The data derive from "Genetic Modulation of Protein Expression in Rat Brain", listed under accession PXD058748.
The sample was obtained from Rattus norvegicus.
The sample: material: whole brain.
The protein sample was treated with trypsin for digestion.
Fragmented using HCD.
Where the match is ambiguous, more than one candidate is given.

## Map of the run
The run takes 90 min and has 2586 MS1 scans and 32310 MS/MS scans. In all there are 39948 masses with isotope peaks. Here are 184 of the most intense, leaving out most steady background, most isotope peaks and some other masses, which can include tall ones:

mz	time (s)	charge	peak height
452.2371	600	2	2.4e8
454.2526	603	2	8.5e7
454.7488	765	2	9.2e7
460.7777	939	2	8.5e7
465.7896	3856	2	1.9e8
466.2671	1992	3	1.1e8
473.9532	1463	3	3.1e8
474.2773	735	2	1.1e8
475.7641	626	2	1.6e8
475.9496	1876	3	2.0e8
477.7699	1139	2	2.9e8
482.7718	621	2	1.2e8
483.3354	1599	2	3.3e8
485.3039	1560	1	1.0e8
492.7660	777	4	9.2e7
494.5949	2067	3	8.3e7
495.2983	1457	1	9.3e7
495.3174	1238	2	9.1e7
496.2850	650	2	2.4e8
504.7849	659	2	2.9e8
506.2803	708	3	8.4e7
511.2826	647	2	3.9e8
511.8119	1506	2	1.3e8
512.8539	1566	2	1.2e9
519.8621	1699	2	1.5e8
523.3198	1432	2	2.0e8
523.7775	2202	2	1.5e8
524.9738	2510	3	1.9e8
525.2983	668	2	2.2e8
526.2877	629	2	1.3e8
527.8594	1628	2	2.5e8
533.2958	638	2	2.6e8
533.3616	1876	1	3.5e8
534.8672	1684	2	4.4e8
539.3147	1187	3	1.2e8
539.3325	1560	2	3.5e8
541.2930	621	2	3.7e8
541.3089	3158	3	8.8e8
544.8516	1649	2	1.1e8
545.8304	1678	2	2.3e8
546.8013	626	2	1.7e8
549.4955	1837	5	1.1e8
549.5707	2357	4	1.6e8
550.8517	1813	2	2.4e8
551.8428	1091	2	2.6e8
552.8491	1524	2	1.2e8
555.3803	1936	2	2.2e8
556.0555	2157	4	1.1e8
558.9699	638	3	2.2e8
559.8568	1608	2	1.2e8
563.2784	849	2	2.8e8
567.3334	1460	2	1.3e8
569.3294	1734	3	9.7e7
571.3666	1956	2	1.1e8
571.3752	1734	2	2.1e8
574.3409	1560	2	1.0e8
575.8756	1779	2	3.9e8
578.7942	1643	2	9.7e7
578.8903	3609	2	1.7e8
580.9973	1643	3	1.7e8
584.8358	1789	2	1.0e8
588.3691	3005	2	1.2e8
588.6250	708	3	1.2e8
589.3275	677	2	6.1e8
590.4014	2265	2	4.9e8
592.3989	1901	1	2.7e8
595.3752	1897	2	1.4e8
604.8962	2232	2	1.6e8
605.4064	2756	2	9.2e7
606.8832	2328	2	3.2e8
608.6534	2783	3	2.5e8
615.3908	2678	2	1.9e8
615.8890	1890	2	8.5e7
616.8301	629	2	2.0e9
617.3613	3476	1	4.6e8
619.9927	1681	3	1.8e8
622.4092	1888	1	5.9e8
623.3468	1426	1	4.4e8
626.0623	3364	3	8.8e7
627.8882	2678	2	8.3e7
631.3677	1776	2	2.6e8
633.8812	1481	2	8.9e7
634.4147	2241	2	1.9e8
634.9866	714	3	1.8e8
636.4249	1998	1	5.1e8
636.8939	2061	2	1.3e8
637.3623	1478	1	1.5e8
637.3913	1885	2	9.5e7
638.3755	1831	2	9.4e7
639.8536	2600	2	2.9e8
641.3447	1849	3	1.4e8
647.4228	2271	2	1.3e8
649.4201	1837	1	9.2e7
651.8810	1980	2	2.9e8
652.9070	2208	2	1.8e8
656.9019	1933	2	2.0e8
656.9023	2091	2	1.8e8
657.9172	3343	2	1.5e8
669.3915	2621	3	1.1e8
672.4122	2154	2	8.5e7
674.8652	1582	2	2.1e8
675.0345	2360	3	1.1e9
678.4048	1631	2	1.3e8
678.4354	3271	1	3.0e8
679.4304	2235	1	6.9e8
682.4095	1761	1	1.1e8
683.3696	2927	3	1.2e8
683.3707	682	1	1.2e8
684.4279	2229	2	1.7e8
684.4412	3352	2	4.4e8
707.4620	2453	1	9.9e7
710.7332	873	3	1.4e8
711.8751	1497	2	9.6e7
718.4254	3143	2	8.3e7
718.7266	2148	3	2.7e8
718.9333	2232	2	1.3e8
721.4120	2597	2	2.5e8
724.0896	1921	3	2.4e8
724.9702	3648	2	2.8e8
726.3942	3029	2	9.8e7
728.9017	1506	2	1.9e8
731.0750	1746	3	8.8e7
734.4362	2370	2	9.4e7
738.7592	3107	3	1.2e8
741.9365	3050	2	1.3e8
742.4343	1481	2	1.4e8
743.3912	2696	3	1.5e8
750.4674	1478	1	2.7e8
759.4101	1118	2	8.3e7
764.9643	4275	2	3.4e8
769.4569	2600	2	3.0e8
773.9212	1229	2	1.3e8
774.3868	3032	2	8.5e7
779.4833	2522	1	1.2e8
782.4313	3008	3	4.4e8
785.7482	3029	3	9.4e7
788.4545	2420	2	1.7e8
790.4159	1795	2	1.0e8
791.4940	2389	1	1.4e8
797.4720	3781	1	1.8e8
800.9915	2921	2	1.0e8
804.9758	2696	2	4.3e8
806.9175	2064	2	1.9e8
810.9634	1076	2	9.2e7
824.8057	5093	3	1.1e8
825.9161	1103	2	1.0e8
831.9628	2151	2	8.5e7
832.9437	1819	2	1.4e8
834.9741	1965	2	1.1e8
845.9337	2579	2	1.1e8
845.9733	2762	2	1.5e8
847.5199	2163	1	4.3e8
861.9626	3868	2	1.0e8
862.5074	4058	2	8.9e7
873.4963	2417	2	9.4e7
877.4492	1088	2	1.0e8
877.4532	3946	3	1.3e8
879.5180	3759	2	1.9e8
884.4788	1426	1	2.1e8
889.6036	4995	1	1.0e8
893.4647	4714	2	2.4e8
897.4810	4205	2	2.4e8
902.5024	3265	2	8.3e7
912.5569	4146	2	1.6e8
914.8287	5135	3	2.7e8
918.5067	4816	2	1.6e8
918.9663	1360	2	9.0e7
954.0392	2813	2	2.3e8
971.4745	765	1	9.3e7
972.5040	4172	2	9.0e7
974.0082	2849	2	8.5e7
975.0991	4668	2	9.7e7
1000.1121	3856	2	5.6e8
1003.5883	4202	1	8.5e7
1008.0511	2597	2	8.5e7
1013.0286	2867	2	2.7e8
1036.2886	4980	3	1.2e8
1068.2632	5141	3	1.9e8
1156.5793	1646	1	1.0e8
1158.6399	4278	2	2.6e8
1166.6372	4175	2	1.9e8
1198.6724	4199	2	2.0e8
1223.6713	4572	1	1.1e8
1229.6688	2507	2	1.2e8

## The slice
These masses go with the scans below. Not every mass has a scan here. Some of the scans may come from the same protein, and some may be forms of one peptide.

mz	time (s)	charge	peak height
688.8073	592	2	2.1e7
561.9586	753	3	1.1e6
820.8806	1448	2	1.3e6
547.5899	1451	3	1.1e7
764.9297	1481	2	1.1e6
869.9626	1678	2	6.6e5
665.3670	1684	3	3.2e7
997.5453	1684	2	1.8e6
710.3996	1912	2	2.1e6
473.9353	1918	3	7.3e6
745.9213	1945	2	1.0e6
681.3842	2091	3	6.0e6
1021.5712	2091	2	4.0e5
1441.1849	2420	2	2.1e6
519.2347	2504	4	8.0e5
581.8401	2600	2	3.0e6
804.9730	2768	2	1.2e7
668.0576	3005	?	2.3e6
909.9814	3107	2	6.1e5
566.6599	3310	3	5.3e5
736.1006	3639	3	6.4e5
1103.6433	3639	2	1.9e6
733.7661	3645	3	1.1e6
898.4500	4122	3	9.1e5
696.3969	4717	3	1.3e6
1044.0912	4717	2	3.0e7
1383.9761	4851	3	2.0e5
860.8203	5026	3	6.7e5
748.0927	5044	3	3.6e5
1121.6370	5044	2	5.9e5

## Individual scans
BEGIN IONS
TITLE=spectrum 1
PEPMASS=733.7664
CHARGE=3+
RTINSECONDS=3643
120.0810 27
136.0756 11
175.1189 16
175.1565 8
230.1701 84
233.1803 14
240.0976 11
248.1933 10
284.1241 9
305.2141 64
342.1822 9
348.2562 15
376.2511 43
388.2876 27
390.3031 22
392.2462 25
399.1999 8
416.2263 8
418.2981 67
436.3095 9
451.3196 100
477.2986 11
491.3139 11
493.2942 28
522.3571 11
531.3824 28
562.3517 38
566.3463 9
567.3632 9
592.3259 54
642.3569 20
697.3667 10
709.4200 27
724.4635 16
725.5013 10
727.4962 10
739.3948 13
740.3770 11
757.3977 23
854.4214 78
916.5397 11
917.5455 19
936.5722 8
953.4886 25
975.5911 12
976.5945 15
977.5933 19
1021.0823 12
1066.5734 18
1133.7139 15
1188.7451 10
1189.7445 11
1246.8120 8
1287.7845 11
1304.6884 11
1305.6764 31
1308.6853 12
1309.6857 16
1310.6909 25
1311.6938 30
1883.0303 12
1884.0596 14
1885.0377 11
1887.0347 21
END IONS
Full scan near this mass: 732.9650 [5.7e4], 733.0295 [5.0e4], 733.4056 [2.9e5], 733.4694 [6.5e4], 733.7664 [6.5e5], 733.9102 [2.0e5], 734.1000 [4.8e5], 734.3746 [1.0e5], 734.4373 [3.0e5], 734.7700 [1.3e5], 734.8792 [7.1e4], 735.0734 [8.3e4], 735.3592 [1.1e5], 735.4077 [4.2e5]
Peptide matches:
1. (tmtpro)-ATDFDVLSYK(tmtpro)K(tmtpro)	firm
From: Phosphatidylinositol-3-phosphatase SAC1 (Sacm1l, Q9ES21)
Ions assigned: 120.0810 imm(F) | 136.0756 imm(Y) | 305.2141 cleaved tag | 348.2562 a1 | 376.2511 b1 | 451.3196 y1 | 477.2986 b2 | 567.3632 y4++ | 592.3259 b3 | 739.3948 b4 | 854.4214 b5 | 953.4886 b6 | 1066.5734 b7 | 1133.7139 y4 | 1246.8120 y5

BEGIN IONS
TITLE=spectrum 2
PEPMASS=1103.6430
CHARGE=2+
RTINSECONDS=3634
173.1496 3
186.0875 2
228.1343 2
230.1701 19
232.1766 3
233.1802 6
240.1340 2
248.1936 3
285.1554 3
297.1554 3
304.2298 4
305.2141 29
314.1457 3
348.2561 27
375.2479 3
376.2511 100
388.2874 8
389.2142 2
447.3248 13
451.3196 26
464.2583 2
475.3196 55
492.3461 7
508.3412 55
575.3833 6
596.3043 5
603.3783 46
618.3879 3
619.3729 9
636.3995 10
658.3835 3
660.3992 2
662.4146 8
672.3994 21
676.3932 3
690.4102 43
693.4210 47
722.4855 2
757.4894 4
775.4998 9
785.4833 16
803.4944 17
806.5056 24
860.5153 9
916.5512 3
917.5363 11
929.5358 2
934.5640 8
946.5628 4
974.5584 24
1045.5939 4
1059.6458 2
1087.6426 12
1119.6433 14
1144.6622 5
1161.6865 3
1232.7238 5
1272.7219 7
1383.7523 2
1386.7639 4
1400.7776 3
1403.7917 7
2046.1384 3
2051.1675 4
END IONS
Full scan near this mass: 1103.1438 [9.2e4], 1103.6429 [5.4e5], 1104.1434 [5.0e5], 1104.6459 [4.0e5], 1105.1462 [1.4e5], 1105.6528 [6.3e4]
Peptide matches:
1. (tmtpro)-AVQSIGNLGQQLGQGK(tmtpro)	firm
From: RAS protein activator like 1 (Rasal1, D3ZHY9)
Ions assigned: 186.0875 int(GQ) | 228.1343 int(VQ) | 285.1554 int(IGN) | 305.2141 cleaved tag | 314.1457 int(GQQ) | 348.2561 a1 | 376.2511 b1 | 447.3248 a2 | 451.3196 y1 | 475.3196 b2 | 508.3412 y2 | 575.3833 a3 | 603.3783 b3 | 618.3879 y3-H2O | 619.3729 y3-NH3 | 636.3995 y3 | 662.4146 a4 | 672.3994 b4-H2O | 676.3932 y4-NH3 | 690.4102 b4 | 693.4210 y4 | 775.4998 a5 | 785.4833 b5-H2O | 803.4944 b5 | 806.5056 y5 | 860.5153 b6 | 917.5363 y6-NH3 | 934.5640 y6 | 946.5628 a7 | 974.5584 b7 | 1045.5939 y7-NH3 | 1059.6458 a8 | 1087.6426 b8 | 1119.6433 y8 | 1144.6622 b9 | 1232.7238 y9 | 1272.7219 b10 | 1383.7523 b11-NH3 | 1386.7639 y11-NH3 | 1400.7776 b11 | 1403.7917 y11

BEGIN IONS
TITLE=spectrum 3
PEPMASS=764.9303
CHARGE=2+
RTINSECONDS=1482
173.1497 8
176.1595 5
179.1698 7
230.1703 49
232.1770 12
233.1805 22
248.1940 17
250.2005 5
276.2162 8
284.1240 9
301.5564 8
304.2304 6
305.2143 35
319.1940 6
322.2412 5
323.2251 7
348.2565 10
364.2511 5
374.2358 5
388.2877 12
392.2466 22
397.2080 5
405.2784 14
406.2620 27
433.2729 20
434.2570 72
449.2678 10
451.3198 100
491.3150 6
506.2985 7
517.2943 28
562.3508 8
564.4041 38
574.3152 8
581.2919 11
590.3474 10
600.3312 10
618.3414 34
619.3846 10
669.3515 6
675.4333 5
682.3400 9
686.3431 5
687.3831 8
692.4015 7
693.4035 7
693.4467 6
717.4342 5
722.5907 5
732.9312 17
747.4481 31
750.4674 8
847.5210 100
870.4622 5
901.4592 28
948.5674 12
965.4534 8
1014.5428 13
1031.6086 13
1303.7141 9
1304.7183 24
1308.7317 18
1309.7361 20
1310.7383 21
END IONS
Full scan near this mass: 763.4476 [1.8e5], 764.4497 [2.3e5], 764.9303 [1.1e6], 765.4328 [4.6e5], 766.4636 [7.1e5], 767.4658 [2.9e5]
Peptide matches:
1. (tmtpro)-EM(ox)TPGEIK(tmtpro)	firm
From: Phosphorylase b kinase regulatory subunit alpha, skeletal muscle isoform (Phka1, Q64649)
Ions assigned: 284.1240 int(PGE) | 305.2143 cleaved tag | 397.2080 int(PGEI) | 406.2620 a1 | 434.2570 b1 | 451.3198 y1 | 517.2943 b2-CH4SO | 564.4041 y2 | 581.2919 b2 | 618.3414 b3-CH4SO | 675.4333 y3-H2O | 682.3400 b3 | 693.4467 y3 | 732.9312 parent-CH4SO++ | 750.4674 y4 | 847.5210 y5 | 901.4592 b6-CH4SO | 948.5674 y6 | 965.4534 b6 | 1014.5428 b7-CH4SO | 1031.6086 y7-CH4SO

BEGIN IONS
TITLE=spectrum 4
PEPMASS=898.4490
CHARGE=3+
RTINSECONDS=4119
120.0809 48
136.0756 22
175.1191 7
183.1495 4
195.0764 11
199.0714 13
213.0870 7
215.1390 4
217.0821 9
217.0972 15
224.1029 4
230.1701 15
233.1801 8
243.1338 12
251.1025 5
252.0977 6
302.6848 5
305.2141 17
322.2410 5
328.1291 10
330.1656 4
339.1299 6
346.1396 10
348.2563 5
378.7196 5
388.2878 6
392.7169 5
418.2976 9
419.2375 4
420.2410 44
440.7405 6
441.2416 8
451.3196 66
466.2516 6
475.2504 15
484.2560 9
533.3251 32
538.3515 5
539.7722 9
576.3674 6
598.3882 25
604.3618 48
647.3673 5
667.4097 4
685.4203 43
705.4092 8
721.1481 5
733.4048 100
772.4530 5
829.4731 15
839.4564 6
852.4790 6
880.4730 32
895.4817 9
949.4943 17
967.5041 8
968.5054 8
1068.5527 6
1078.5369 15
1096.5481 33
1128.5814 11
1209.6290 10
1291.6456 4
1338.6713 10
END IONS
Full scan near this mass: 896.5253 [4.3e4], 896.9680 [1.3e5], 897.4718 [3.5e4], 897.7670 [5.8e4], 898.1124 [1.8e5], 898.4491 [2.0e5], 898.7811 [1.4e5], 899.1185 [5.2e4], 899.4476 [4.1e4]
Peptide matches:
1. (tmtpro)-DLAEFSELEYSEM(ox)GSSFK(tmtpro)	good
From: Reticulon-4 (Rtn4, Q9JK11)
Ions assigned: 120.0809 imm(F) | 136.0756 imm(Y) | 199.0714 int(SE-H2O) | 215.1390 int(EL-CO) | 217.0821 int(SE) | 243.1338 int(EL) | 251.1025 int(YS) | 305.2141 cleaved tag | 330.1656 int(SEL) | 420.2410 b1 | 451.3196 y1 | 533.3251 b2 | 576.3674 a3 | 598.3882 y2 | 604.3618 b3 | 667.4097 y3-H2O | 685.4203 y3 | 705.4092 a4 | 733.4048 b4 | 772.4530 y4 | 829.4731 y5 | 852.4790 a5 | 880.4730 b5 | 949.4943 b6-H2O | 967.5041 b6 | 968.5054 b6 isotope | 1068.5527 a7 | 1078.5369 b7-H2O | 1096.5481 b7 | 1128.5814 y8-CH4SO | 1209.6290 b8 | 1291.6456 y9-CH4SO | 1338.6713 b9

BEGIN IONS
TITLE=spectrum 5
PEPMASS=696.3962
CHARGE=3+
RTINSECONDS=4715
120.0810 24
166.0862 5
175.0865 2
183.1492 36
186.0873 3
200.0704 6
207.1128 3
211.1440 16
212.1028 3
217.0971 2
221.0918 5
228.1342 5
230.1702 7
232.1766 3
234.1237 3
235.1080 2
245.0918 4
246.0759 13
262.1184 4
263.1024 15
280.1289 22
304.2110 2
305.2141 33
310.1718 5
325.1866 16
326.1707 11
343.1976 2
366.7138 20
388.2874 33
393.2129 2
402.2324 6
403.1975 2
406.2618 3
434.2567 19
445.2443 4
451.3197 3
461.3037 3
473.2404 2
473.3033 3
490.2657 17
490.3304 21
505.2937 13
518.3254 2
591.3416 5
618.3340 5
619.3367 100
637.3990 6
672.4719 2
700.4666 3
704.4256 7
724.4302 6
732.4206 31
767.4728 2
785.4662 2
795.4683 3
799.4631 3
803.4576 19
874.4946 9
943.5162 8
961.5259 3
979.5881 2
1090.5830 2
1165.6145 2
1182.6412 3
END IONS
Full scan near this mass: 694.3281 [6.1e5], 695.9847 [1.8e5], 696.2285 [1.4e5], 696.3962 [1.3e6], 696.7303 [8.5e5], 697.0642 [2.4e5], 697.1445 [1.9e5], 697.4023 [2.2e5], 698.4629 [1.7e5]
Peptide matches:
1. (tmtpro)-EANLAASFGK(tmtpro)PINF	firm
From: Dihydrolipoyl dehydrogenase, mitochondrial (Dld, Q6P6R2)
Ions assigned: 120.0810 imm(F) | 166.0862 y1 | 183.1492 int(PI-CO) | 186.0873 int(AN) | 207.1128 int(SF-CO) | 211.1440 int(PI) | 217.0971 int(SF-H2O) | 228.1342 int(NL) | 235.1080 int(SF) | 262.1184 y2-H2O | 263.1024 y2-NH3 | 280.1289 y2 | 305.2141 cleaved tag | 325.1866 int(PIN) | 343.1976 int(LAAS) | 393.2129 y3 | 406.2618 a1 | 434.2567 b1 | 473.2404 y4-NH3 | 490.2657 y4 | 490.3304 int(GK(tmtpro)) | 505.2937 b2 | 591.3416 a3 | 619.3367 b3 | 637.3990 int(FGK(tmtpro)) | 700.4666 int(GK(tmtpro)PI) | 704.4256 a4 | 724.4302 int(SFGK(tmtpro)) | 732.4206 b4 | 799.4631 b10++ | 803.4576 b5 | 874.4946 b6 | 943.5162 b7-H2O | 961.5259 b7 | 979.5881 y6 | 1090.5830 b8-H2O | 1165.6145 b9

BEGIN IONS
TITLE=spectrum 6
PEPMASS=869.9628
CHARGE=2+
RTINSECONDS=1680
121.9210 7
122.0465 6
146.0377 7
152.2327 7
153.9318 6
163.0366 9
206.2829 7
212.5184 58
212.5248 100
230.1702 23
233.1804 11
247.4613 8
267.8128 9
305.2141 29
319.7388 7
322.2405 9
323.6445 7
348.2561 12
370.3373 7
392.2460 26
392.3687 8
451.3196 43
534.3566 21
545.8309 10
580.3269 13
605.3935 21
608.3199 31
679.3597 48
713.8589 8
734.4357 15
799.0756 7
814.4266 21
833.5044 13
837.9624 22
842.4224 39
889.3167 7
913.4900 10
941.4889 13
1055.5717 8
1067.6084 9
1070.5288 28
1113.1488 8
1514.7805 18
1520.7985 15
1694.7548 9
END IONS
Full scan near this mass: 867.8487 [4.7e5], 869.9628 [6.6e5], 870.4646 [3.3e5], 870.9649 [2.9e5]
Peptide matches:
1. (tmtpro)-SSEAYVEAM(ox)K(tmtpro)	firm
From: Growth arrest-specific 2 like 1 (Predicted), isoform CRA_b (Gas2l1, A6IKK5)
Ions assigned: 305.2141 cleaved tag | 392.2460 b1 | 451.3196 y1 | 534.3566 y2-CH4SO | 580.3269 a3 | 605.3935 y3-CH4SO | 608.3199 b3 | 679.3597 b4 | 734.4357 y4-CH4SO | 814.4266 a5 | 833.5044 y5-CH4SO | 837.9624 parent-CH4SO++ | 842.4224 b5 | 913.4900 a6 | 941.4889 b6 | 1067.6084 y7-CH4SO | 1070.5288 b7

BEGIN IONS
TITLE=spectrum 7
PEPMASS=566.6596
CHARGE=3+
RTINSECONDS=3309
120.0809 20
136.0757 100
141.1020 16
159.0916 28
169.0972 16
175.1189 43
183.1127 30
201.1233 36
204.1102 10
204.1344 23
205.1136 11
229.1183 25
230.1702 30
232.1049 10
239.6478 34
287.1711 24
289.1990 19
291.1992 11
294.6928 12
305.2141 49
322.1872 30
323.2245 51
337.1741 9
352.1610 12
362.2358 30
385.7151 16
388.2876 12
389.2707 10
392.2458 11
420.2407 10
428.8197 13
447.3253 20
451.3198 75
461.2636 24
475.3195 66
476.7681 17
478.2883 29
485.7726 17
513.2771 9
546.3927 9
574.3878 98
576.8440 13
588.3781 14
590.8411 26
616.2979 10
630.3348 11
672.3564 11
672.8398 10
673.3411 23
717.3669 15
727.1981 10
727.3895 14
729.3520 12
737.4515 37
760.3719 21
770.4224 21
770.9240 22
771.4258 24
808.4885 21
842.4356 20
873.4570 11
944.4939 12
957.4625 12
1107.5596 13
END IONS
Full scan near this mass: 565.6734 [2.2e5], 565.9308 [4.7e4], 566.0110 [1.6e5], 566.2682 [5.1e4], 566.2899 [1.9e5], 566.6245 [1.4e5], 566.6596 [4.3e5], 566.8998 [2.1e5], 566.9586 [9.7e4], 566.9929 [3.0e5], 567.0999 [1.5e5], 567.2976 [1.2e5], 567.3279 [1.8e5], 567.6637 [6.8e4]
Peptide matches:
1. (tmtpro)-GIVYAISPDRFR	firm
From: Serine/threonine-protein kinase DCLK1 (Dclk1, A0A8I5ZWQ8)
Ions assigned: 120.0809 imm(F) | 136.0757 imm(Y) | 175.1189 y1 | 183.1127 int(IS-H2O) | 201.1233 int(IS) | 239.6478 y3++ | 305.2141 cleaved tag | 322.1872 y2 | 337.1741 y5-NH3++ | 362.2358 b1 | 447.3253 a2 | 461.2636 y3-NH3 | 475.3195 b2 | 478.2883 y3 | 546.3927 a3 | 574.3878 b3 | 672.3564 y5-H2O | 673.3411 y5-NH3 | 737.4515 b4 | 760.3719 y6-NH3 | 808.4885 b5 | 873.4570 y7-NH3 | 944.4939 y8-NH3 | 1107.5596 y9-NH3

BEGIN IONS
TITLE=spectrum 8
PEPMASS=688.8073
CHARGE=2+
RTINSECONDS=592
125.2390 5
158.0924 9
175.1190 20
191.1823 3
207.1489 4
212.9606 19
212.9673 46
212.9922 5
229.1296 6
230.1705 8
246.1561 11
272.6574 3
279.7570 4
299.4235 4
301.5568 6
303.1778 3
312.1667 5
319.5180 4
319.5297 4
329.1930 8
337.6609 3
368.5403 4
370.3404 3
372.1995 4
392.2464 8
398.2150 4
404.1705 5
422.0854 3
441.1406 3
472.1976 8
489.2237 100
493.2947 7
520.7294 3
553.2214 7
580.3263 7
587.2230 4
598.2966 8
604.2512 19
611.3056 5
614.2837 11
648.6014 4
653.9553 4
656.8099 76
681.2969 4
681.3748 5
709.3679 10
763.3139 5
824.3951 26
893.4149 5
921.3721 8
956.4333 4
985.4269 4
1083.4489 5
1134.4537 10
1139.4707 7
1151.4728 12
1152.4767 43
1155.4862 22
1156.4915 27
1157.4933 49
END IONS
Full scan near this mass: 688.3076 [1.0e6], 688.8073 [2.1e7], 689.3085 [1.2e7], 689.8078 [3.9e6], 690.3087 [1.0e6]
Peptide matches:
1. (tmtpro)-STSEDC(cam)M(ox)AR	firm
From: Vitamin D-binding protein (Gc, P04276)
Ions assigned: 158.0924 y1-NH3 | 175.1190 y1 | 229.1296 y2-NH3 | 246.1561 y2 | 329.1930 y3-CH4SO | 392.2464 b1 | 489.2237 y4-CH4SO | 493.2947 b2 | 553.2214 y4 | 580.3263 b3 | 604.2512 y5-CH4SO | 656.8099 parent-CH4SO++ | 681.3748 a4 | 709.3679 b4 | 824.3951 b5 | 921.3721 y8-CH4SO

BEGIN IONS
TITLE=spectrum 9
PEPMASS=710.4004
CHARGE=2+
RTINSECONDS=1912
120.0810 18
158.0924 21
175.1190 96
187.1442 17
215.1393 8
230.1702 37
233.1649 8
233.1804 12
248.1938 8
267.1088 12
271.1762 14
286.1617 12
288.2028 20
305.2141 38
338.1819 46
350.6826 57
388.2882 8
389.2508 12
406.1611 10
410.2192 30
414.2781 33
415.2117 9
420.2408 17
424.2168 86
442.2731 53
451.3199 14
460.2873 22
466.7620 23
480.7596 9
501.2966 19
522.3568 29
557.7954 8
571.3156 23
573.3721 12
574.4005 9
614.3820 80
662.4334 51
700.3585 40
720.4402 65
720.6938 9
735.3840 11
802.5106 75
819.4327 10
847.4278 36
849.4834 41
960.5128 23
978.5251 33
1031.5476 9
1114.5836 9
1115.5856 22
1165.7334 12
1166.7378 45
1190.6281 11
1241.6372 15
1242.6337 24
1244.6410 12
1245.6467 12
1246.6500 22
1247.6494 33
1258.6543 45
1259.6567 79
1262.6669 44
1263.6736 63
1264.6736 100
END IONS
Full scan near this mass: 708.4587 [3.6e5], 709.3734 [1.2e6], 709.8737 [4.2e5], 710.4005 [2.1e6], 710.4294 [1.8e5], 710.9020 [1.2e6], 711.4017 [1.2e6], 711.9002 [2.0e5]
Peptide matches:
1. (tmtpro)-HEEFIATIR	firm
From: Zinc finger C2HC domain-containing protein 1A (Zc2hc1a, A0A8I6AU51)
Ions assigned: 120.0810 imm(F) | 158.0924 y1-NH3 | 175.1190 y1 | 271.1762 y2-NH3 | 288.2028 y2 | 305.2141 cleaved tag | 389.2508 y3 | 406.1611 int(EEF) | 414.2781 a1 | 415.2117 b4-H2O++ | 424.2168 b4++ | 442.2731 b1 | 460.2873 y4 | 480.7596 b5++ | 557.7954 b7-H2O++ | 571.3156 b2 | 573.3721 y5 | 700.3585 b3 | 720.4402 y6 | 819.4327 a4 | 847.4278 b4 | 849.4834 y7 | 960.5128 b5 | 978.5251 y8 | 1031.5476 b6 | 1114.5836 b7-H2O

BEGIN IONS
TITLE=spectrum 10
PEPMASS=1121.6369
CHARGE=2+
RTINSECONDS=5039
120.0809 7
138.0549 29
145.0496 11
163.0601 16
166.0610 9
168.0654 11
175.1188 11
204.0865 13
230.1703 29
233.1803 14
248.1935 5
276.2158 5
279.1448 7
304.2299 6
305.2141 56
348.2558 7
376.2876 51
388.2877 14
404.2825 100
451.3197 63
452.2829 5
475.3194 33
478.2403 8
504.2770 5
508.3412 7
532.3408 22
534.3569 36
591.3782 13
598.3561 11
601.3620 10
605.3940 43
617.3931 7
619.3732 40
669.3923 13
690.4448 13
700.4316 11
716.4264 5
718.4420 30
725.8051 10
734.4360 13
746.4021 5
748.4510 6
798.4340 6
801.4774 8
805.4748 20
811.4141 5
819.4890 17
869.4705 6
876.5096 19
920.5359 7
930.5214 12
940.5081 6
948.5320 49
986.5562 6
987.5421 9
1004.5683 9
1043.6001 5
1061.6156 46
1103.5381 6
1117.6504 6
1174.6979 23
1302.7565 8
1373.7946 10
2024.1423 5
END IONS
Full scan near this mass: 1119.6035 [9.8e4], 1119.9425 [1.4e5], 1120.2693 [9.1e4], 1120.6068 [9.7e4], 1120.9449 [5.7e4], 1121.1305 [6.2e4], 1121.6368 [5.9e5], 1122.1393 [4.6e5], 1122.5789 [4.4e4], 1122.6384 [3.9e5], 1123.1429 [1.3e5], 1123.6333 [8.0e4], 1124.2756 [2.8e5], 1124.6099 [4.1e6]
Peptide matches:
1. (tmtpro)-VAGSVTELIQAAEAM(ox)K(tmtpro)	firm
From: Talin 1 (Tln1, G3V852)
Ions assigned: 305.2141 cleaved tag | 376.2876 a1 | 404.2825 b1 | 451.3197 y1 | 475.3194 b2 | 532.3408 b3 | 534.3569 y2-CH4SO | 591.3782 a4 | 598.3561 y2 | 601.3620 b4-H2O | 605.3940 y3-CH4SO | 619.3732 b4 | 669.3923 y3 | 690.4448 a5 | 700.4316 b5-H2O | 718.4420 b5 | 734.4360 y4-CH4SO | 798.4340 y4 | 801.4774 b6-H2O | 805.4748 y5-CH4SO | 819.4890 b6 | 869.4705 y5 | 876.5096 y6-CH4SO | 920.5359 a7 | 930.5214 b7-H2O | 940.5081 y6 | 948.5320 b7 | 1004.5683 y7-CH4SO | 1043.6001 b8-H2O | 1061.6156 b8 | 1117.6504 y8-CH4SO | 1174.6979 b9 | 1302.7565 b10 | 1373.7946 b11

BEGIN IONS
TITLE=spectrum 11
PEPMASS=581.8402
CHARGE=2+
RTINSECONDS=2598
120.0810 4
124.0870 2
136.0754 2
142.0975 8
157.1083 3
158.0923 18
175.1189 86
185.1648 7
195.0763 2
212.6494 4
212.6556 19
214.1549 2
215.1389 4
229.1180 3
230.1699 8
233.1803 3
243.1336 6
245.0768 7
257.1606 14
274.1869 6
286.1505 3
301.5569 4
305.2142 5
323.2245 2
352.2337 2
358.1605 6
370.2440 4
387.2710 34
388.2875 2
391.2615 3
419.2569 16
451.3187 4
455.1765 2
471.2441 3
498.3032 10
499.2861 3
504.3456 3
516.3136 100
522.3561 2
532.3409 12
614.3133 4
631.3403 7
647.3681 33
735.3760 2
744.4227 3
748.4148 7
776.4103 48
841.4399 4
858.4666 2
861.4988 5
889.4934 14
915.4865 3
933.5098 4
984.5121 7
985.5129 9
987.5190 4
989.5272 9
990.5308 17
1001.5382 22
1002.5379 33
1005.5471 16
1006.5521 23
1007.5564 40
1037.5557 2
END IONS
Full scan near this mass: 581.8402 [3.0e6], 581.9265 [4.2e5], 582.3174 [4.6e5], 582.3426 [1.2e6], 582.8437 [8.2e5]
Peptide matches:
1. (tmtpro)-NLDELVR	firm
From: Growth arrest-specific 2 like 1 (Predicted), isoform CRA_b (Gas2l1, A6IKK5)
Ions assigned: 157.1083 y1-H2O | 158.0923 y1-NH3 | 175.1189 y1 | 215.1389 int(EL-CO) | 229.1180 int(LD) | 243.1336 int(EL) | 245.0768 int(DE) | 257.1606 y2-NH3 | 274.1869 y2 | 305.2142 cleaved tag | 358.1605 int(LDE) | 370.2440 y3-NH3 | 387.2710 y3 | 391.2615 a1 | 419.2569 b1 | 471.2441 int(LDEL) | 498.3032 y4-H2O | 499.2861 y4-NH3 | 504.3456 a2 | 516.3136 y4 | 532.3409 b2 | 614.3133 y5-NH3 | 631.3403 y5 | 647.3681 b3 | 744.4227 y6 | 748.4148 a4 | 776.4103 b4 | 861.4988 a5 | 889.4934 b5

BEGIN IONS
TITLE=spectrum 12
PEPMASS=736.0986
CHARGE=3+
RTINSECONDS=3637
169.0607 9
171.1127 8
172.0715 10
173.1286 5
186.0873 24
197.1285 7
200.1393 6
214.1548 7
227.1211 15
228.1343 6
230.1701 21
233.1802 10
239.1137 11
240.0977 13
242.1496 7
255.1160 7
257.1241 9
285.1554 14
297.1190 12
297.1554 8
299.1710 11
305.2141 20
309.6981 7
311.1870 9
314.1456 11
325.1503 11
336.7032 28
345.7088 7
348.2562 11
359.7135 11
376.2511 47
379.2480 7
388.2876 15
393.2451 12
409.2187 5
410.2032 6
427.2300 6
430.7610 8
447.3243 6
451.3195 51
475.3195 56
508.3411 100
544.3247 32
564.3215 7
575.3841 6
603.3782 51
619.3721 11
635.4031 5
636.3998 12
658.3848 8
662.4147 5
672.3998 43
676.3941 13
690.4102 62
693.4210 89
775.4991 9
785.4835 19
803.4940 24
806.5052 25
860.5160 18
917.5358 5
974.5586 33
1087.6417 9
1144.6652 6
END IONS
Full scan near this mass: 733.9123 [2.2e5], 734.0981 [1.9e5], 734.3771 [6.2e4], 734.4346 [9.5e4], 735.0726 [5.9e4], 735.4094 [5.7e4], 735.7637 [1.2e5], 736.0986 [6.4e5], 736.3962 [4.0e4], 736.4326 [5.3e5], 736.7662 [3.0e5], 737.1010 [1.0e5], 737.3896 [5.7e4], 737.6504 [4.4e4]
The same neutral mass as scan 2, in a different charge state and at about the same time. Recurring here: that scan's b7, b8, b9, y1, y2, y3, y4 and y5.
Peptide matches:
1. (tmtpro)-AVQSIGNLGQQLGQGK(tmtpro)	firm
From: RAS protein activator like 1 (Rasal1, D3ZHY9)
Ions assigned: 171.1127 int(IG) | 172.0715 int(GN) | 186.0873 int(GQ) | 200.1393 int(VQ-CO) | 214.1548 int(QL-CO) | 228.1343 int(VQ) | 242.1496 int(QL) | 257.1241 int(QQ) | 285.1554 int(IGN) | 299.1710 int(LGQ) | 305.2141 cleaved tag | 314.1456 int(GQQ) | 348.2562 a1 | 376.2511 b1 | 427.2300 int(LGQQ) | 447.3243 a2 | 451.3195 y1 | 475.3195 b2 | 508.3411 y2 | 575.3841 a3 | 603.3782 b3 | 619.3721 y3-NH3 | 636.3998 y3 | 662.4147 a4 | 672.3998 b4-H2O | 676.3941 y4-NH3 | 690.4102 b4 | 693.4210 y4 | 775.4991 a5 | 785.4835 b5-H2O | 803.4940 b5 | 806.5052 y5 | 860.5160 b6 | 917.5358 y6-NH3 | 974.5586 b7 | 1087.6417 b8 | 1144.6652 b9

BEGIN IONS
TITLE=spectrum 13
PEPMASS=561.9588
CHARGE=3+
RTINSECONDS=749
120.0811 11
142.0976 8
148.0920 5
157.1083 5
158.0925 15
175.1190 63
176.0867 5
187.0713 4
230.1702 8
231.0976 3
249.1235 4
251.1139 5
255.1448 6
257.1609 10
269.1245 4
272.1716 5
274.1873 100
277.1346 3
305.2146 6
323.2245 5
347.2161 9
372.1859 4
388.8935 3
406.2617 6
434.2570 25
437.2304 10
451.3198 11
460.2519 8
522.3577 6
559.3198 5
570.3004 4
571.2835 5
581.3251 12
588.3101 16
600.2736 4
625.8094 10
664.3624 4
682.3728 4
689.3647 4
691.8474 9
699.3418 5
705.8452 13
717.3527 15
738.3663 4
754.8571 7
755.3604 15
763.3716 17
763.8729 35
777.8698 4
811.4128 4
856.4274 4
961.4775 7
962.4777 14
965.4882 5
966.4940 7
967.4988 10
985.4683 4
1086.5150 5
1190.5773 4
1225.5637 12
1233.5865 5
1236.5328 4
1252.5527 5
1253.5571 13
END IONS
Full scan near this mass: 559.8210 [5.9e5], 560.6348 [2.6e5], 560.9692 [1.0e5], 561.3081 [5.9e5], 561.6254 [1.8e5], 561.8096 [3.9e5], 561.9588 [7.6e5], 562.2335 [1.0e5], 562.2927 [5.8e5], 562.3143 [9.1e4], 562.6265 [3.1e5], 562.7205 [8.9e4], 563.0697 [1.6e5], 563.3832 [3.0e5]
Peptide matches:
1. (tmtpro)-EFTEREQGEVR	firm
From: Ubiquitin carboxyl-terminal hydrolase isozyme L1 (Uchl1, Q00981)
Ions assigned: 120.0811 imm(F) | 157.1083 y1-H2O | 158.0925 y1-NH3 | 175.1190 y1 | 187.0713 int(GE) | 231.0976 int(TE) | 249.1235 int(FT) | 257.1609 y2-NH3 | 274.1873 y2 | 305.2146 cleaved tag | 406.2617 a1 | 434.2570 b1 | 437.2304 y7++ | 460.2519 y4 | 570.3004 y5-H2O | 571.2835 y5-NH3 | 581.3251 b2 | 588.3101 y5 | 625.8094 y10++ | 664.3624 b3-H2O | 682.3728 b3 | 699.3418 y6-H2O | 705.8452 b9++ | 717.3527 y6 | 811.4128 b4 | 856.4274 y7-NH3 | 985.4683 y8-NH3 | 1086.5150 y9-NH3 | 1233.5865 y10-NH3

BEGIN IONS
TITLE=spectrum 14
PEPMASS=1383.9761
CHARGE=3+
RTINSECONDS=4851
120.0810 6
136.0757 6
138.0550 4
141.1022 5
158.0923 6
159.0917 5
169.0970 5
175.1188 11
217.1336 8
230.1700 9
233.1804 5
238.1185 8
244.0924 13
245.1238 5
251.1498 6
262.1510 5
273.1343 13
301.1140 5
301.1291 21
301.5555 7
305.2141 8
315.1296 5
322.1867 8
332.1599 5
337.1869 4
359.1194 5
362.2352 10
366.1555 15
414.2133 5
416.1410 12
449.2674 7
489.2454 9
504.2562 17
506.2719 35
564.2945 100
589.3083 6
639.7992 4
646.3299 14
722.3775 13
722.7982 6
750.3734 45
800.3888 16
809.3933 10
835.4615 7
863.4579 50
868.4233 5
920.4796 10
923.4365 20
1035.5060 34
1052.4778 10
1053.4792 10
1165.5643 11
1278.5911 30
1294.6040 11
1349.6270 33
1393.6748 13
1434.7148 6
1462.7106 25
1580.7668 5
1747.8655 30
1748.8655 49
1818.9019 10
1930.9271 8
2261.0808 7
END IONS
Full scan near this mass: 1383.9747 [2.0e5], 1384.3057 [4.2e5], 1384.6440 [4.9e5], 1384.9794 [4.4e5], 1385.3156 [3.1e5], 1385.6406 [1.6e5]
Peptide matches:
1. (tmtpro)-GSDWLGDQDAIHYM(ox)TEQAPASVVELENYGM(ox)PFSR	good
From: Succinate dehydrogenase [ubiquinone] flavoprotein subunit, mitochondrial (Sdha, Q920L2)
Ions assigned: 120.0810 imm(F) | 136.0757 imm(Y) | 141.1022 int(AP-CO) | 158.0923 y1-NH3 | 159.0917 imm(W) | 169.0970 int(AP) | 175.1188 y1 | 244.0924 int(DQ) | 245.1238 y2-NH3 | 251.1498 int(IH) | 262.1510 y2 | 273.1343 int(HY-CO) | 301.1140 int(GDQ) | 301.1291 int(HY) | 305.2141 cleaved tag | 315.1296 int(QDA) | 322.1867 int(AIH) | 332.1599 int(PFS) | 359.1194 int(DQD) | 362.2352 b1 | 414.2133 int(IHY) | 416.1410 int(GDQD) | 449.2674 b2 | 489.2454 y4-NH3 | 506.2719 y4 | 564.2945 b3 | 589.3083 y5-CH4SO | 646.3299 y6-CH4SO | 722.3775 a4 | 750.3734 b4 | 800.3888 b12++ | 809.3933 y7-CH4SO | 835.4615 a5 | 863.4579 b5 | 920.4796 b6 | 923.4365 y8-CH4SO | 1035.5060 b7 | 1052.4778 y9-CH4SO | 1053.4792 y9-CH4SO isotope | 1165.5643 y10-CH4SO | 1278.5911 b9 | 1294.6040 y11-CH4SO | 1349.6270 b10 | 1393.6748 y12-CH4SO | 1434.7148 a11 | 1462.7106 b11 | 1747.8655 y16-CH4SO | 1748.8655 y16-CH4SO isotope | 1818.9019 y17-CH4SO

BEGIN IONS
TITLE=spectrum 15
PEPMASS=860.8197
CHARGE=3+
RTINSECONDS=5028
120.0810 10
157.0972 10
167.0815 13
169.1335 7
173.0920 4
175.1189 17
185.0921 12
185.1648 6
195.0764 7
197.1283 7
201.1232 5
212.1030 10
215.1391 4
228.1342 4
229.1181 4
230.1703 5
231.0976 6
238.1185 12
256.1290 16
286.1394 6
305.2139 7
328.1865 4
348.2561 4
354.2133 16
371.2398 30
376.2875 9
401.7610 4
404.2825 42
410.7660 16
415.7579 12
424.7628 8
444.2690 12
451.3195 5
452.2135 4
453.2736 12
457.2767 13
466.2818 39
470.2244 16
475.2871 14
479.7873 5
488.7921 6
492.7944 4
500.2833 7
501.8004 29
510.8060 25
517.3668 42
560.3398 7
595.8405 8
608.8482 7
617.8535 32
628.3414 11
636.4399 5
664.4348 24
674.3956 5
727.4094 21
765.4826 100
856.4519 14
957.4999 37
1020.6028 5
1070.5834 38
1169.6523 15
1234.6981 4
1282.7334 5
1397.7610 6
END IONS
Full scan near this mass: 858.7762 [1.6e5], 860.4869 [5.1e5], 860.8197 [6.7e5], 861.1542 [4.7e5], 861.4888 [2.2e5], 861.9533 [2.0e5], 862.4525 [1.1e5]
Peptide matches:
1. (tmtpro)-VLFM(ox)TTAVDLVITEVQEPVR	good
From: RAB GTPase activating protein 1 (Rabgap1, D3ZX42)
Ions assigned: 120.0810 imm(F) | 175.1189 y1 | 286.1394 int(AVD) | 305.2139 cleaved tag | 328.1865 int(VDL) | 354.2133 y3-NH3 | 371.2398 y3 | 376.2875 a1 | 404.2825 b1 | 500.2833 y4 | 517.3668 b2 | 628.3414 y5 | 636.4399 a3 | 664.4348 b3 | 727.4094 y6 | 856.4519 y7 | 957.4999 y8 | 1020.6028 b7-CH4SO | 1070.5834 y9 | 1169.6523 y10 | 1234.6981 b9-CH4SO | 1282.7334 y11 | 1397.7610 y12

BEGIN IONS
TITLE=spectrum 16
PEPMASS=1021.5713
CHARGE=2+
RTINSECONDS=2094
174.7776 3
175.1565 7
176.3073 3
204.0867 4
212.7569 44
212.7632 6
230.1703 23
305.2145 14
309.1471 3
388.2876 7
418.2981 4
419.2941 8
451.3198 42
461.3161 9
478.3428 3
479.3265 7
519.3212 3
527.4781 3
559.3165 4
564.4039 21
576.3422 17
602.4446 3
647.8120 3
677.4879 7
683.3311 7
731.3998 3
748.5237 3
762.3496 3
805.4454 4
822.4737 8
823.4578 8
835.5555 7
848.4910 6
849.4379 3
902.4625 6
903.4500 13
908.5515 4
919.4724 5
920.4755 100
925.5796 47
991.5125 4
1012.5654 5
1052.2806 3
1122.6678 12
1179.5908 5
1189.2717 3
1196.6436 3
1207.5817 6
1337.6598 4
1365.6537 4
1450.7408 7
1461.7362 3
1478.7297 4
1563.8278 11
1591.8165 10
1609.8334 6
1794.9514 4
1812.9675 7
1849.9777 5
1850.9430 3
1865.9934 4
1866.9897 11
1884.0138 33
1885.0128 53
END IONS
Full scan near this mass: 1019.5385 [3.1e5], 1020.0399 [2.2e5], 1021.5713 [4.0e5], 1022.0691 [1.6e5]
Peptide matches:
1. (tmtpro)-RDTAGDASESALLK(tmtpro)	firm
From: Sodium/potassium-transporting ATPase subunit alpha-2 (Atp1a2, P06686)
Ions assigned: 305.2145 cleaved tag | 451.3198 y1 | 461.3161 b1 | 559.3165 b2-NH3 | 564.4039 y2 | 576.3422 b2 | 647.8120 b10++ | 677.4879 y3 | 683.3311 b11++ | 731.3998 b4-NH3 | 748.5237 y4 | 805.4454 b5 | 835.5555 y5 | 902.4625 b6-H2O | 903.4500 b6-NH3 | 920.4755 b6 | 991.5125 b7 | 1012.5654 parent-H2O++ | 1122.6678 y8 | 1179.5908 a9 | 1207.5817 b9 | 1337.6598 a11 | 1365.6537 b11 | 1450.7408 a12 | 1478.7297 b12 | 1563.8278 y13-H2O | 1591.8165 b13

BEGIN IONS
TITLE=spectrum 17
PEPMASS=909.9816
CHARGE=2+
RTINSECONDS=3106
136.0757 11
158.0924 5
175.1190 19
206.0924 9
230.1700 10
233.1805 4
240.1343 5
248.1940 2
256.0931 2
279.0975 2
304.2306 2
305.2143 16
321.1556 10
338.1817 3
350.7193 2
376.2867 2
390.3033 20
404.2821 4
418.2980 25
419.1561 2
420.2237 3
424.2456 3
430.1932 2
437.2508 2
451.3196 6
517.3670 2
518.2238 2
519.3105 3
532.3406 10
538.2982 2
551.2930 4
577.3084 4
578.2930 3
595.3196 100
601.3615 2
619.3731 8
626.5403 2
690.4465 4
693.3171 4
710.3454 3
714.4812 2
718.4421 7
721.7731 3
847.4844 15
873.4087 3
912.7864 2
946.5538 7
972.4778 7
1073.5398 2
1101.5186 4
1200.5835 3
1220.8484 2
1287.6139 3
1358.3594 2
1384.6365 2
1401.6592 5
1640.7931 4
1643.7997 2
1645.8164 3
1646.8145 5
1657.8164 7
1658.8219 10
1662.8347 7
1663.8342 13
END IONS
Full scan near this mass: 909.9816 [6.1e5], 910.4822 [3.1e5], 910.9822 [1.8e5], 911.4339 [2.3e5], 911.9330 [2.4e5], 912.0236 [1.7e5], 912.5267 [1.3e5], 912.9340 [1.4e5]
Peptide matches:
1. (tmtpro)-INSVEVYDGTVYR	firm
From: Inactive tyrosine-protein kinase 7 (Ptk7, A0A8I6ALM9)
Ions assigned: 136.0757 imm(Y) | 158.0924 y1-NH3 | 175.1190 y1 | 279.0975 int(YD) | 305.2143 cleaved tag | 321.1556 y2-NH3 | 338.1817 y2 | 390.3033 a1 | 418.2980 b1 | 420.2237 y3-NH3 | 430.1932 int(NSVE) | 437.2508 y3 | 532.3406 b2 | 538.2982 y4 | 577.3084 y5-H2O | 578.2930 y5-NH3 | 595.3196 y5 | 601.3615 b3-H2O | 619.3731 b3 | 690.4465 a4 | 693.3171 y6-NH3 | 710.3454 y6 | 718.4421 b4 | 847.4844 b5 | 873.4087 y7 | 946.5538 b6 | 972.4778 y8 | 1101.5186 y9 | 1200.5835 y10 | 1287.6139 y11 | 1384.6365 y12-NH3 | 1401.6592 y12

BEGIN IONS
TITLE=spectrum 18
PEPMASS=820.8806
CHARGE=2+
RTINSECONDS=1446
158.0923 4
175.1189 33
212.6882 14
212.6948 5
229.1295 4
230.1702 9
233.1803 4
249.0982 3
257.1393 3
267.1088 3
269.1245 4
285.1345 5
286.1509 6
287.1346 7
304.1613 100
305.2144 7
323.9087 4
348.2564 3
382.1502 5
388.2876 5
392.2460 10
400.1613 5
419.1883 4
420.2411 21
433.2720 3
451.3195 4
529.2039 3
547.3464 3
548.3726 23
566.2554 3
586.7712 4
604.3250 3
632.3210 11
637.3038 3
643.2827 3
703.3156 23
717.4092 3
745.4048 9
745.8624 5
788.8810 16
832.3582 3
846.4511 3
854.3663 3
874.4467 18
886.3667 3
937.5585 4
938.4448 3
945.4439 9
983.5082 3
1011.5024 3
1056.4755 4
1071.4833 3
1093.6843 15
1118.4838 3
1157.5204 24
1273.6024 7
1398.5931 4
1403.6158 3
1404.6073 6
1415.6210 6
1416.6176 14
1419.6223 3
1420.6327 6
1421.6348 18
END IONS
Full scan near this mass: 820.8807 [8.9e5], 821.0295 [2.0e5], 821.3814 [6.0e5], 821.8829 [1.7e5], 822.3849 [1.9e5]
Peptide matches:
1. (tmtpro)-DM(ox)ELEHFDER	firm
From: Serine/threonine-protein kinase DCLK1 (Dclk1, A0A8I5ZWQ8)
Ions assigned: 158.0923 y1-NH3 | 175.1189 y1 | 249.0982 int(EH-H2O) | 257.1393 int(HF-CO) | 267.1088 int(EH) | 285.1345 int(HF) | 286.1509 y2-H2O | 287.1346 y2-NH3 | 304.1613 y2 | 305.2144 cleaved tag | 392.2460 a1 | 400.1613 int(HFD) | 419.1883 y3 | 420.2411 b1 | 529.2039 int(EHFD) | 566.2554 y4 | 632.3210 b3-CH4SO | 703.3156 y5 | 745.4048 b4-CH4SO | 788.8810 parent-CH4SO++ | 832.3582 y6 | 874.4467 b5-CH4SO | 938.4448 b5 | 945.4439 y7 | 1011.5024 b6-CH4SO | 1056.4755 y8-H2O | 1157.5204 y9-CH4SO | 1273.6024 b8-CH4SO

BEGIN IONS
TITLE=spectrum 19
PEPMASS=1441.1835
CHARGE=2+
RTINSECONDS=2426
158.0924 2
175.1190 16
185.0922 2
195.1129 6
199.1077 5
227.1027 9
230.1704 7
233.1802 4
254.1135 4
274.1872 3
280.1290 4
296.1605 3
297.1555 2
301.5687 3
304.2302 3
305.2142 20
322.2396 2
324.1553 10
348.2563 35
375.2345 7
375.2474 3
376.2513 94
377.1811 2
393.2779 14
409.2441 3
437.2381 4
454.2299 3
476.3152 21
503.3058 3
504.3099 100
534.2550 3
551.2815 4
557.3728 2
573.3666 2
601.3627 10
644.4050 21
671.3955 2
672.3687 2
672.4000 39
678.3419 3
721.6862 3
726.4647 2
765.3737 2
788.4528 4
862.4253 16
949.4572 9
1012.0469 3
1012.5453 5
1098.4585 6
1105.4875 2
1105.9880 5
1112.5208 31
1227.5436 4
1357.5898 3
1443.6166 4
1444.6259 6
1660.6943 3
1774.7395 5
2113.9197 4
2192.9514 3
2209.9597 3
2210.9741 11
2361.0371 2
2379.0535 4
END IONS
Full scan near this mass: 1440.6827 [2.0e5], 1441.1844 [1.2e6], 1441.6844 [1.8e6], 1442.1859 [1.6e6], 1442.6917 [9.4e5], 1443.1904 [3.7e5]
Peptide matches:
1. (tmtpro)-AQPAPPELNSESEDYSPSSSETVR	firm
From: Serine/threonine-protein kinase DCLK1 (Dclk1, A0A8I5ZWQ8)
Ions assigned: 158.0924 y1-NH3 | 175.1190 y1 | 185.0922 int(SP) | 195.1129 int(PP) | 199.1077 int(PE-CO) | 227.1027 int(PE) | 274.1872 y2 | 297.1555 int(QPA) | 305.2142 cleaved tag | 324.1553 int(PPE) | 348.2563 a1 | 375.2345 y3 | 376.2513 b1 | 437.2381 int(PPEL) | 454.2299 int(PELN) | 476.3152 a2 | 504.3099 b2 | 551.2815 int(PPELN) | 573.3666 a3 | 601.3627 b3 | 644.4050 a4 | 672.4000 b4 | 678.3419 y6 | 765.3737 y7 | 862.4253 y8 | 949.4572 y9 | 1105.4875 y20++ | 1105.9880 y20++ isotope | 1112.5208 y10 | 1227.5436 y11 | 1443.6166 y13 | 1444.6259 y13 isotope | 2192.9514 y20-NH3 | 2209.9597 y20

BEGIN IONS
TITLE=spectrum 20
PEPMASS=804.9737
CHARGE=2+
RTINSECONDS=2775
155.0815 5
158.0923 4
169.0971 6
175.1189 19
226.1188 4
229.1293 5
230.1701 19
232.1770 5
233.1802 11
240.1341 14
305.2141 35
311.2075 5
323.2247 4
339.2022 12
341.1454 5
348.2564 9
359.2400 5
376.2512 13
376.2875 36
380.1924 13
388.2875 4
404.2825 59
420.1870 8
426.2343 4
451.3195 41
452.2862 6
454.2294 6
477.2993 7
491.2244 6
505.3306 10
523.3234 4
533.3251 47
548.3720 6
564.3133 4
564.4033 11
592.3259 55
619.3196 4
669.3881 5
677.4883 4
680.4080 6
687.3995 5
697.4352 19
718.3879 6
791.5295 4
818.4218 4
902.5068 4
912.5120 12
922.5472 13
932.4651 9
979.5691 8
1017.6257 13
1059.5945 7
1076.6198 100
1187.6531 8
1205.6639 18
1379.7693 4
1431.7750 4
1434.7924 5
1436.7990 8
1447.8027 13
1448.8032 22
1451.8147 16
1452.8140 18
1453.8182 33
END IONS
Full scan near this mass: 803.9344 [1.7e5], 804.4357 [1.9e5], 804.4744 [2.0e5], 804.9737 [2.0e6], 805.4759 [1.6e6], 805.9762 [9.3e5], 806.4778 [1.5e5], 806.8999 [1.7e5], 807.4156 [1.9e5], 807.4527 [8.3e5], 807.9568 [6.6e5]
Peptide matches:
1. (tmtpro)-VEPGPGAPAAVLAR	firm
From: MAP7 domain-containing protein 1 (Map7d1, A0A8I5ZM56)
Ions assigned: 155.0815 int(PG) | 158.0923 y1-NH3 | 169.0971 int(AP) | 175.1189 y1 | 226.1188 int(PGA) | 229.1293 y2-NH3 | 240.1341 int(APA) | 305.2141 cleaved tag | 339.2022 int(PAAV) | 359.2400 y3 | 376.2875 a1 | 380.1924 int(PGPGA) | 404.2825 b1 | 452.2862 int(PAAVL) | 505.3306 a2 | 523.3234 int(PAAVLA) | 533.3251 b2 | 669.3881 b4-H2O | 680.4080 y7-NH3 | 687.3995 b4 | 697.4352 y7 | 912.5120 b7 | 922.5472 y10 | 979.5691 y11 | 1059.5945 y12-NH3 | 1076.6198 y12 | 1187.6531 y13-H2O | 1205.6639 y13

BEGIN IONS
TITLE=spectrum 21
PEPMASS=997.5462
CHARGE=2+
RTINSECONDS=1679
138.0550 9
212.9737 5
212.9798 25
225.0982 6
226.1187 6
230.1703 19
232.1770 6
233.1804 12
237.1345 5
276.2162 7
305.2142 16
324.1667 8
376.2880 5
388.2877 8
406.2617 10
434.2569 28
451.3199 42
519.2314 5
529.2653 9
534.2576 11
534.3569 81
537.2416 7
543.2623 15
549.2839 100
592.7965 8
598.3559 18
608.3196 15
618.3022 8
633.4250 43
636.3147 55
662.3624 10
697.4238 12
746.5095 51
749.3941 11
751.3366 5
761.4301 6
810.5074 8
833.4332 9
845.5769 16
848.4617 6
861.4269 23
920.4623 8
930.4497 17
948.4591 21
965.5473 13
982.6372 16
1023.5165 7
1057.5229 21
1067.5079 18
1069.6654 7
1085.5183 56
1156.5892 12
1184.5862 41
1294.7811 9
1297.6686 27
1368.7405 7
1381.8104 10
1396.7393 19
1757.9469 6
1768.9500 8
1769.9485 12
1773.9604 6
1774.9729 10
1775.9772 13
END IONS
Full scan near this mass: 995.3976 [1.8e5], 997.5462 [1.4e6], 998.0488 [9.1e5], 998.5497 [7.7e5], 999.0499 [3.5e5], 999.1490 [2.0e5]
Peptide matches:
1. (tmtpro)-EDSPQSHVLVM(ox)K(tmtpro)	firm
From: Sodium/potassium-transporting ATPase subunit alpha-2 (Atp1a2, P06686)
Ions assigned: 225.0982 int(SH) | 226.1187 int(PQ) | 237.1345 int(HV) | 305.2142 cleaved tag | 324.1667 int(SHV) | 406.2617 a1 | 434.2569 b1 | 451.3199 y1 | 534.2576 b7-H2O++ | 534.3569 y2-CH4SO | 543.2623 b7++ | 549.2839 b2 | 592.7965 b8++ | 598.3559 y2 | 608.3196 a3 | 618.3022 b3-H2O | 633.4250 y3-CH4SO | 636.3147 b3 | 662.3624 int(PQSHVL) | 697.4238 y3 | 746.5095 y4-CH4SO | 810.5074 y4 | 833.4332 a5 | 845.5769 y5-CH4SO | 861.4269 b5 | 920.4623 a6 | 930.4497 b6-H2O | 948.4591 b6 | 965.5473 parent-CH4SO++ | 982.6372 y6-CH4SO | 1057.5229 a7 | 1067.5079 b7-H2O | 1069.6654 y7-CH4SO | 1085.5183 b7 | 1156.5892 a8 | 1184.5862 b8 | 1294.7811 y9-CH4SO | 1297.6686 b9 | 1368.7405 a10 | 1381.8104 y10-CH4SO | 1396.7393 b10

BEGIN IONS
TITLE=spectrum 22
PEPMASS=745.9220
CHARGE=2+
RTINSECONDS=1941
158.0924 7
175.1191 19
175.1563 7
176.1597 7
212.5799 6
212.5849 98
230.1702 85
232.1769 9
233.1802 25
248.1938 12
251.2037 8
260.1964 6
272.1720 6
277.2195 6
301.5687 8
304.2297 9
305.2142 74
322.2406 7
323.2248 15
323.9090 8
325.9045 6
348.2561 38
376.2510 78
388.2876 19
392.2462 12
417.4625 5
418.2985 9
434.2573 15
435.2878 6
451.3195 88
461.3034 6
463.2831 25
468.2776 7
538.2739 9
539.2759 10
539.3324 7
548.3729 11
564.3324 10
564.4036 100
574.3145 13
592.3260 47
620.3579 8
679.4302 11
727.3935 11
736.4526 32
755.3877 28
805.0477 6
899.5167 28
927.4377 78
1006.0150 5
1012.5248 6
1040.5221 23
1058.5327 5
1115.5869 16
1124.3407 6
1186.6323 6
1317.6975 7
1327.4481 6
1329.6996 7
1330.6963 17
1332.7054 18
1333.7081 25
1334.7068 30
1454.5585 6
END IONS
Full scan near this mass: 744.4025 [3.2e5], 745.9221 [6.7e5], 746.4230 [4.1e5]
Peptide matches:
1. (tmtpro)-ASEYGDLK(tmtpro)	firm
From: Serine/threonine-protein kinase PAK 5 (Pak5, D4A280)
Ions assigned: 305.2142 cleaved tag | 348.2561 a1 | 376.2510 b1 | 435.2878 a2 | 451.3195 y1 | 463.2831 b2 | 564.3324 a3 | 564.4036 y2 | 574.3145 b3-H2O | 592.3260 b3 | 679.4302 y3 | 727.3935 a4 | 736.4526 y4 | 755.3877 b4 | 899.5167 y5 | 927.4377 b6 | 1012.5248 a7 | 1040.5221 b7 | 1115.5869 y7

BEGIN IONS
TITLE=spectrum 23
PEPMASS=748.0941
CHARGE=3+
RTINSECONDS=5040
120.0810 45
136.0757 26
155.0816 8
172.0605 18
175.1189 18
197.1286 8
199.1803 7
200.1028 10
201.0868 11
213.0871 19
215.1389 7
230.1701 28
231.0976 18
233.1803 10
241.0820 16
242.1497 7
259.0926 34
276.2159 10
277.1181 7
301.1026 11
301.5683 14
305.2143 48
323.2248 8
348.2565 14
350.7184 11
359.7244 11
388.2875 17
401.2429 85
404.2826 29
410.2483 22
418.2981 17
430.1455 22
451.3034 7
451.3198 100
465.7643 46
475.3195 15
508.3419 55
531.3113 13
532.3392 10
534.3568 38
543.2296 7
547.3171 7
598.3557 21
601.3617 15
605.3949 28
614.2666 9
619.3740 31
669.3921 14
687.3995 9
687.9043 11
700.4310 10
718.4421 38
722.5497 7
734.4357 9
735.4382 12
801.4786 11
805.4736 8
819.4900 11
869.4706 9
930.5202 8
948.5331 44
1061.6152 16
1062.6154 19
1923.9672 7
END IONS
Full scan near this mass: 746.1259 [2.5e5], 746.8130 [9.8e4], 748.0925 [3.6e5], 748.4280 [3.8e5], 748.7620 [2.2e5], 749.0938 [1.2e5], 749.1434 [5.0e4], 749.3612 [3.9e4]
The same neutral mass as scan 10, at another charge and at about the same time. The peaks in common include that scan's b5, b6, b7, b8, y1, y2, y3 and y5.
Peptide matches:
1. (tmtpro)-VAGSVTELIQAAEAM(ox)K(tmtpro)	firm
From: Talin 1 (Tln1, G3V852)
Ions assigned: 305.2143 cleaved tag | 404.2826 b1 | 451.3198 y1 | 475.3195 b2 | 532.3392 b3 | 534.3568 y2-CH4SO | 598.3557 y2 | 601.3617 b4-H2O | 605.3949 y3-CH4SO | 619.3740 b4 | 669.3921 y3 | 700.4310 b5-H2O | 718.4421 b5 | 734.4357 y4-CH4SO | 801.4786 b6-H2O | 805.4736 y5-CH4SO | 819.4900 b6 | 869.4706 y5 | 930.5202 b7-H2O | 948.5331 b7 | 1061.6152 b8 | 1062.6154 b8 isotope

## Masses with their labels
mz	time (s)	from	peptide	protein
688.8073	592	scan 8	(tmtpro)-STSEDC(cam)M(ox)AR	Gc
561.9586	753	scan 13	(tmtpro)-EFTEREQGEVR	Uchl1
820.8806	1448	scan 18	(tmtpro)-DM(ox)ELEHFDER	Dclk1
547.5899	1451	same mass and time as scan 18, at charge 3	(tmtpro)-DM(ox)ELEHFDER	Dclk1
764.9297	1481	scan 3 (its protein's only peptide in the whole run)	(tmtpro)-EM(ox)TPGEIK(tmtpro)	Phka1 (rests on one peptide)
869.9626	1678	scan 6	(tmtpro)-SSEAYVEAM(ox)K(tmtpro)	Gas2l1
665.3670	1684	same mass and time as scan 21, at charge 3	(tmtpro)-EDSPQSHVLVM(ox)K(tmtpro)	Atp1a2
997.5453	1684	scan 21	(tmtpro)-EDSPQSHVLVM(ox)K(tmtpro)	Atp1a2
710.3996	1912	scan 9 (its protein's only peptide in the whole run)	(tmtpro)-HEEFIATIR	Zc2hc1a (rests on one peptide)
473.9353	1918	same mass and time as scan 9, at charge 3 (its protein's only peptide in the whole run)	(tmtpro)-HEEFIATIR	Zc2hc1a (rests on one peptide)
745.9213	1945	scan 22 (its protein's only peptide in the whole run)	(tmtpro)-ASEYGDLK(tmtpro)	Pak5 (rests on one peptide)
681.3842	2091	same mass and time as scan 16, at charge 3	(tmtpro)-RDTAGDASESALLK(tmtpro)	Atp1a2
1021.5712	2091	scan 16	(tmtpro)-RDTAGDASESALLK(tmtpro)	Atp1a2
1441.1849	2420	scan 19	(tmtpro)-AQPAPPELNSESEDYSPSSSETVR	Dclk1
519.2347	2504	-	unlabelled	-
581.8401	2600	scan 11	(tmtpro)-NLDELVR	Gas2l1
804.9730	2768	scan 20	(tmtpro)-VEPGPGAPAAVLAR	Map7d1
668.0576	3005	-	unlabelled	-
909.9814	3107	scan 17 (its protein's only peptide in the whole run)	(tmtpro)-INSVEVYDGTVYR	Ptk7 (rests on one peptide)
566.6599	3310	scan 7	(tmtpro)-GIVYAISPDRFR	Dclk1
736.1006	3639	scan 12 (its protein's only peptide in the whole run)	(tmtpro)-AVQSIGNLGQQLGQGK(tmtpro)	Rasal1 (rests on one peptide)
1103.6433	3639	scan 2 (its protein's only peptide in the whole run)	(tmtpro)-AVQSIGNLGQQLGQGK(tmtpro)	Rasal1 (rests on one peptide)
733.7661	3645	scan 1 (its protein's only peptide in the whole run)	(tmtpro)-ATDFDVLSYK(tmtpro)K(tmtpro)	Sacm1l (rests on one peptide)
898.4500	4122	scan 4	(tmtpro)-DLAEFSELEYSEM(ox)GSSFK(tmtpro)	Rtn4
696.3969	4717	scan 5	(tmtpro)-EANLAASFGK(tmtpro)PINF	Dld
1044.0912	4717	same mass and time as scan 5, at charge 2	(tmtpro)-EANLAASFGK(tmtpro)PINF	Dld
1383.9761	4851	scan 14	(tmtpro)-GSDWLGDQDAIHYM(ox)TEQAPASVVELENYGM(ox)PFSR	Sdha
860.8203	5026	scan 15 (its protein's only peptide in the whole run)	(tmtpro)-VLFM(ox)TTAVDLVITEVQEPVR	Rabgap1 (rests on one peptide)
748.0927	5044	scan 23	(tmtpro)-VAGSVTELIQAAEAM(ox)K(tmtpro)	Tln1
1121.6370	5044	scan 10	(tmtpro)-VAGSVTELIQAAEAM(ox)K(tmtpro)	Tln1

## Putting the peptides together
- Scans 6 and 11: 2 peptides of Growth arrest-specific 2 like 1 (Predicted), isoform CRA_b (Gas2l1, A6IKK5). These scans cover residues 21-30 and 207-213 of its 678 residues.
- Scans 7, 18 and 19: 3 peptides of Serine/threonine-protein kinase DCLK1 (Dclk1, A0A8I5ZWQ8). These scans cover residues 6-15, 71-82 and 727-750 of its 756 residues.
- Scans 16 and 21: 2 peptides of Sodium/potassium-transporting ATPase subunit alpha-2 (Atp1a2, P06686). These scans cover residues 443-456 and 494-505 of its 1020 residues.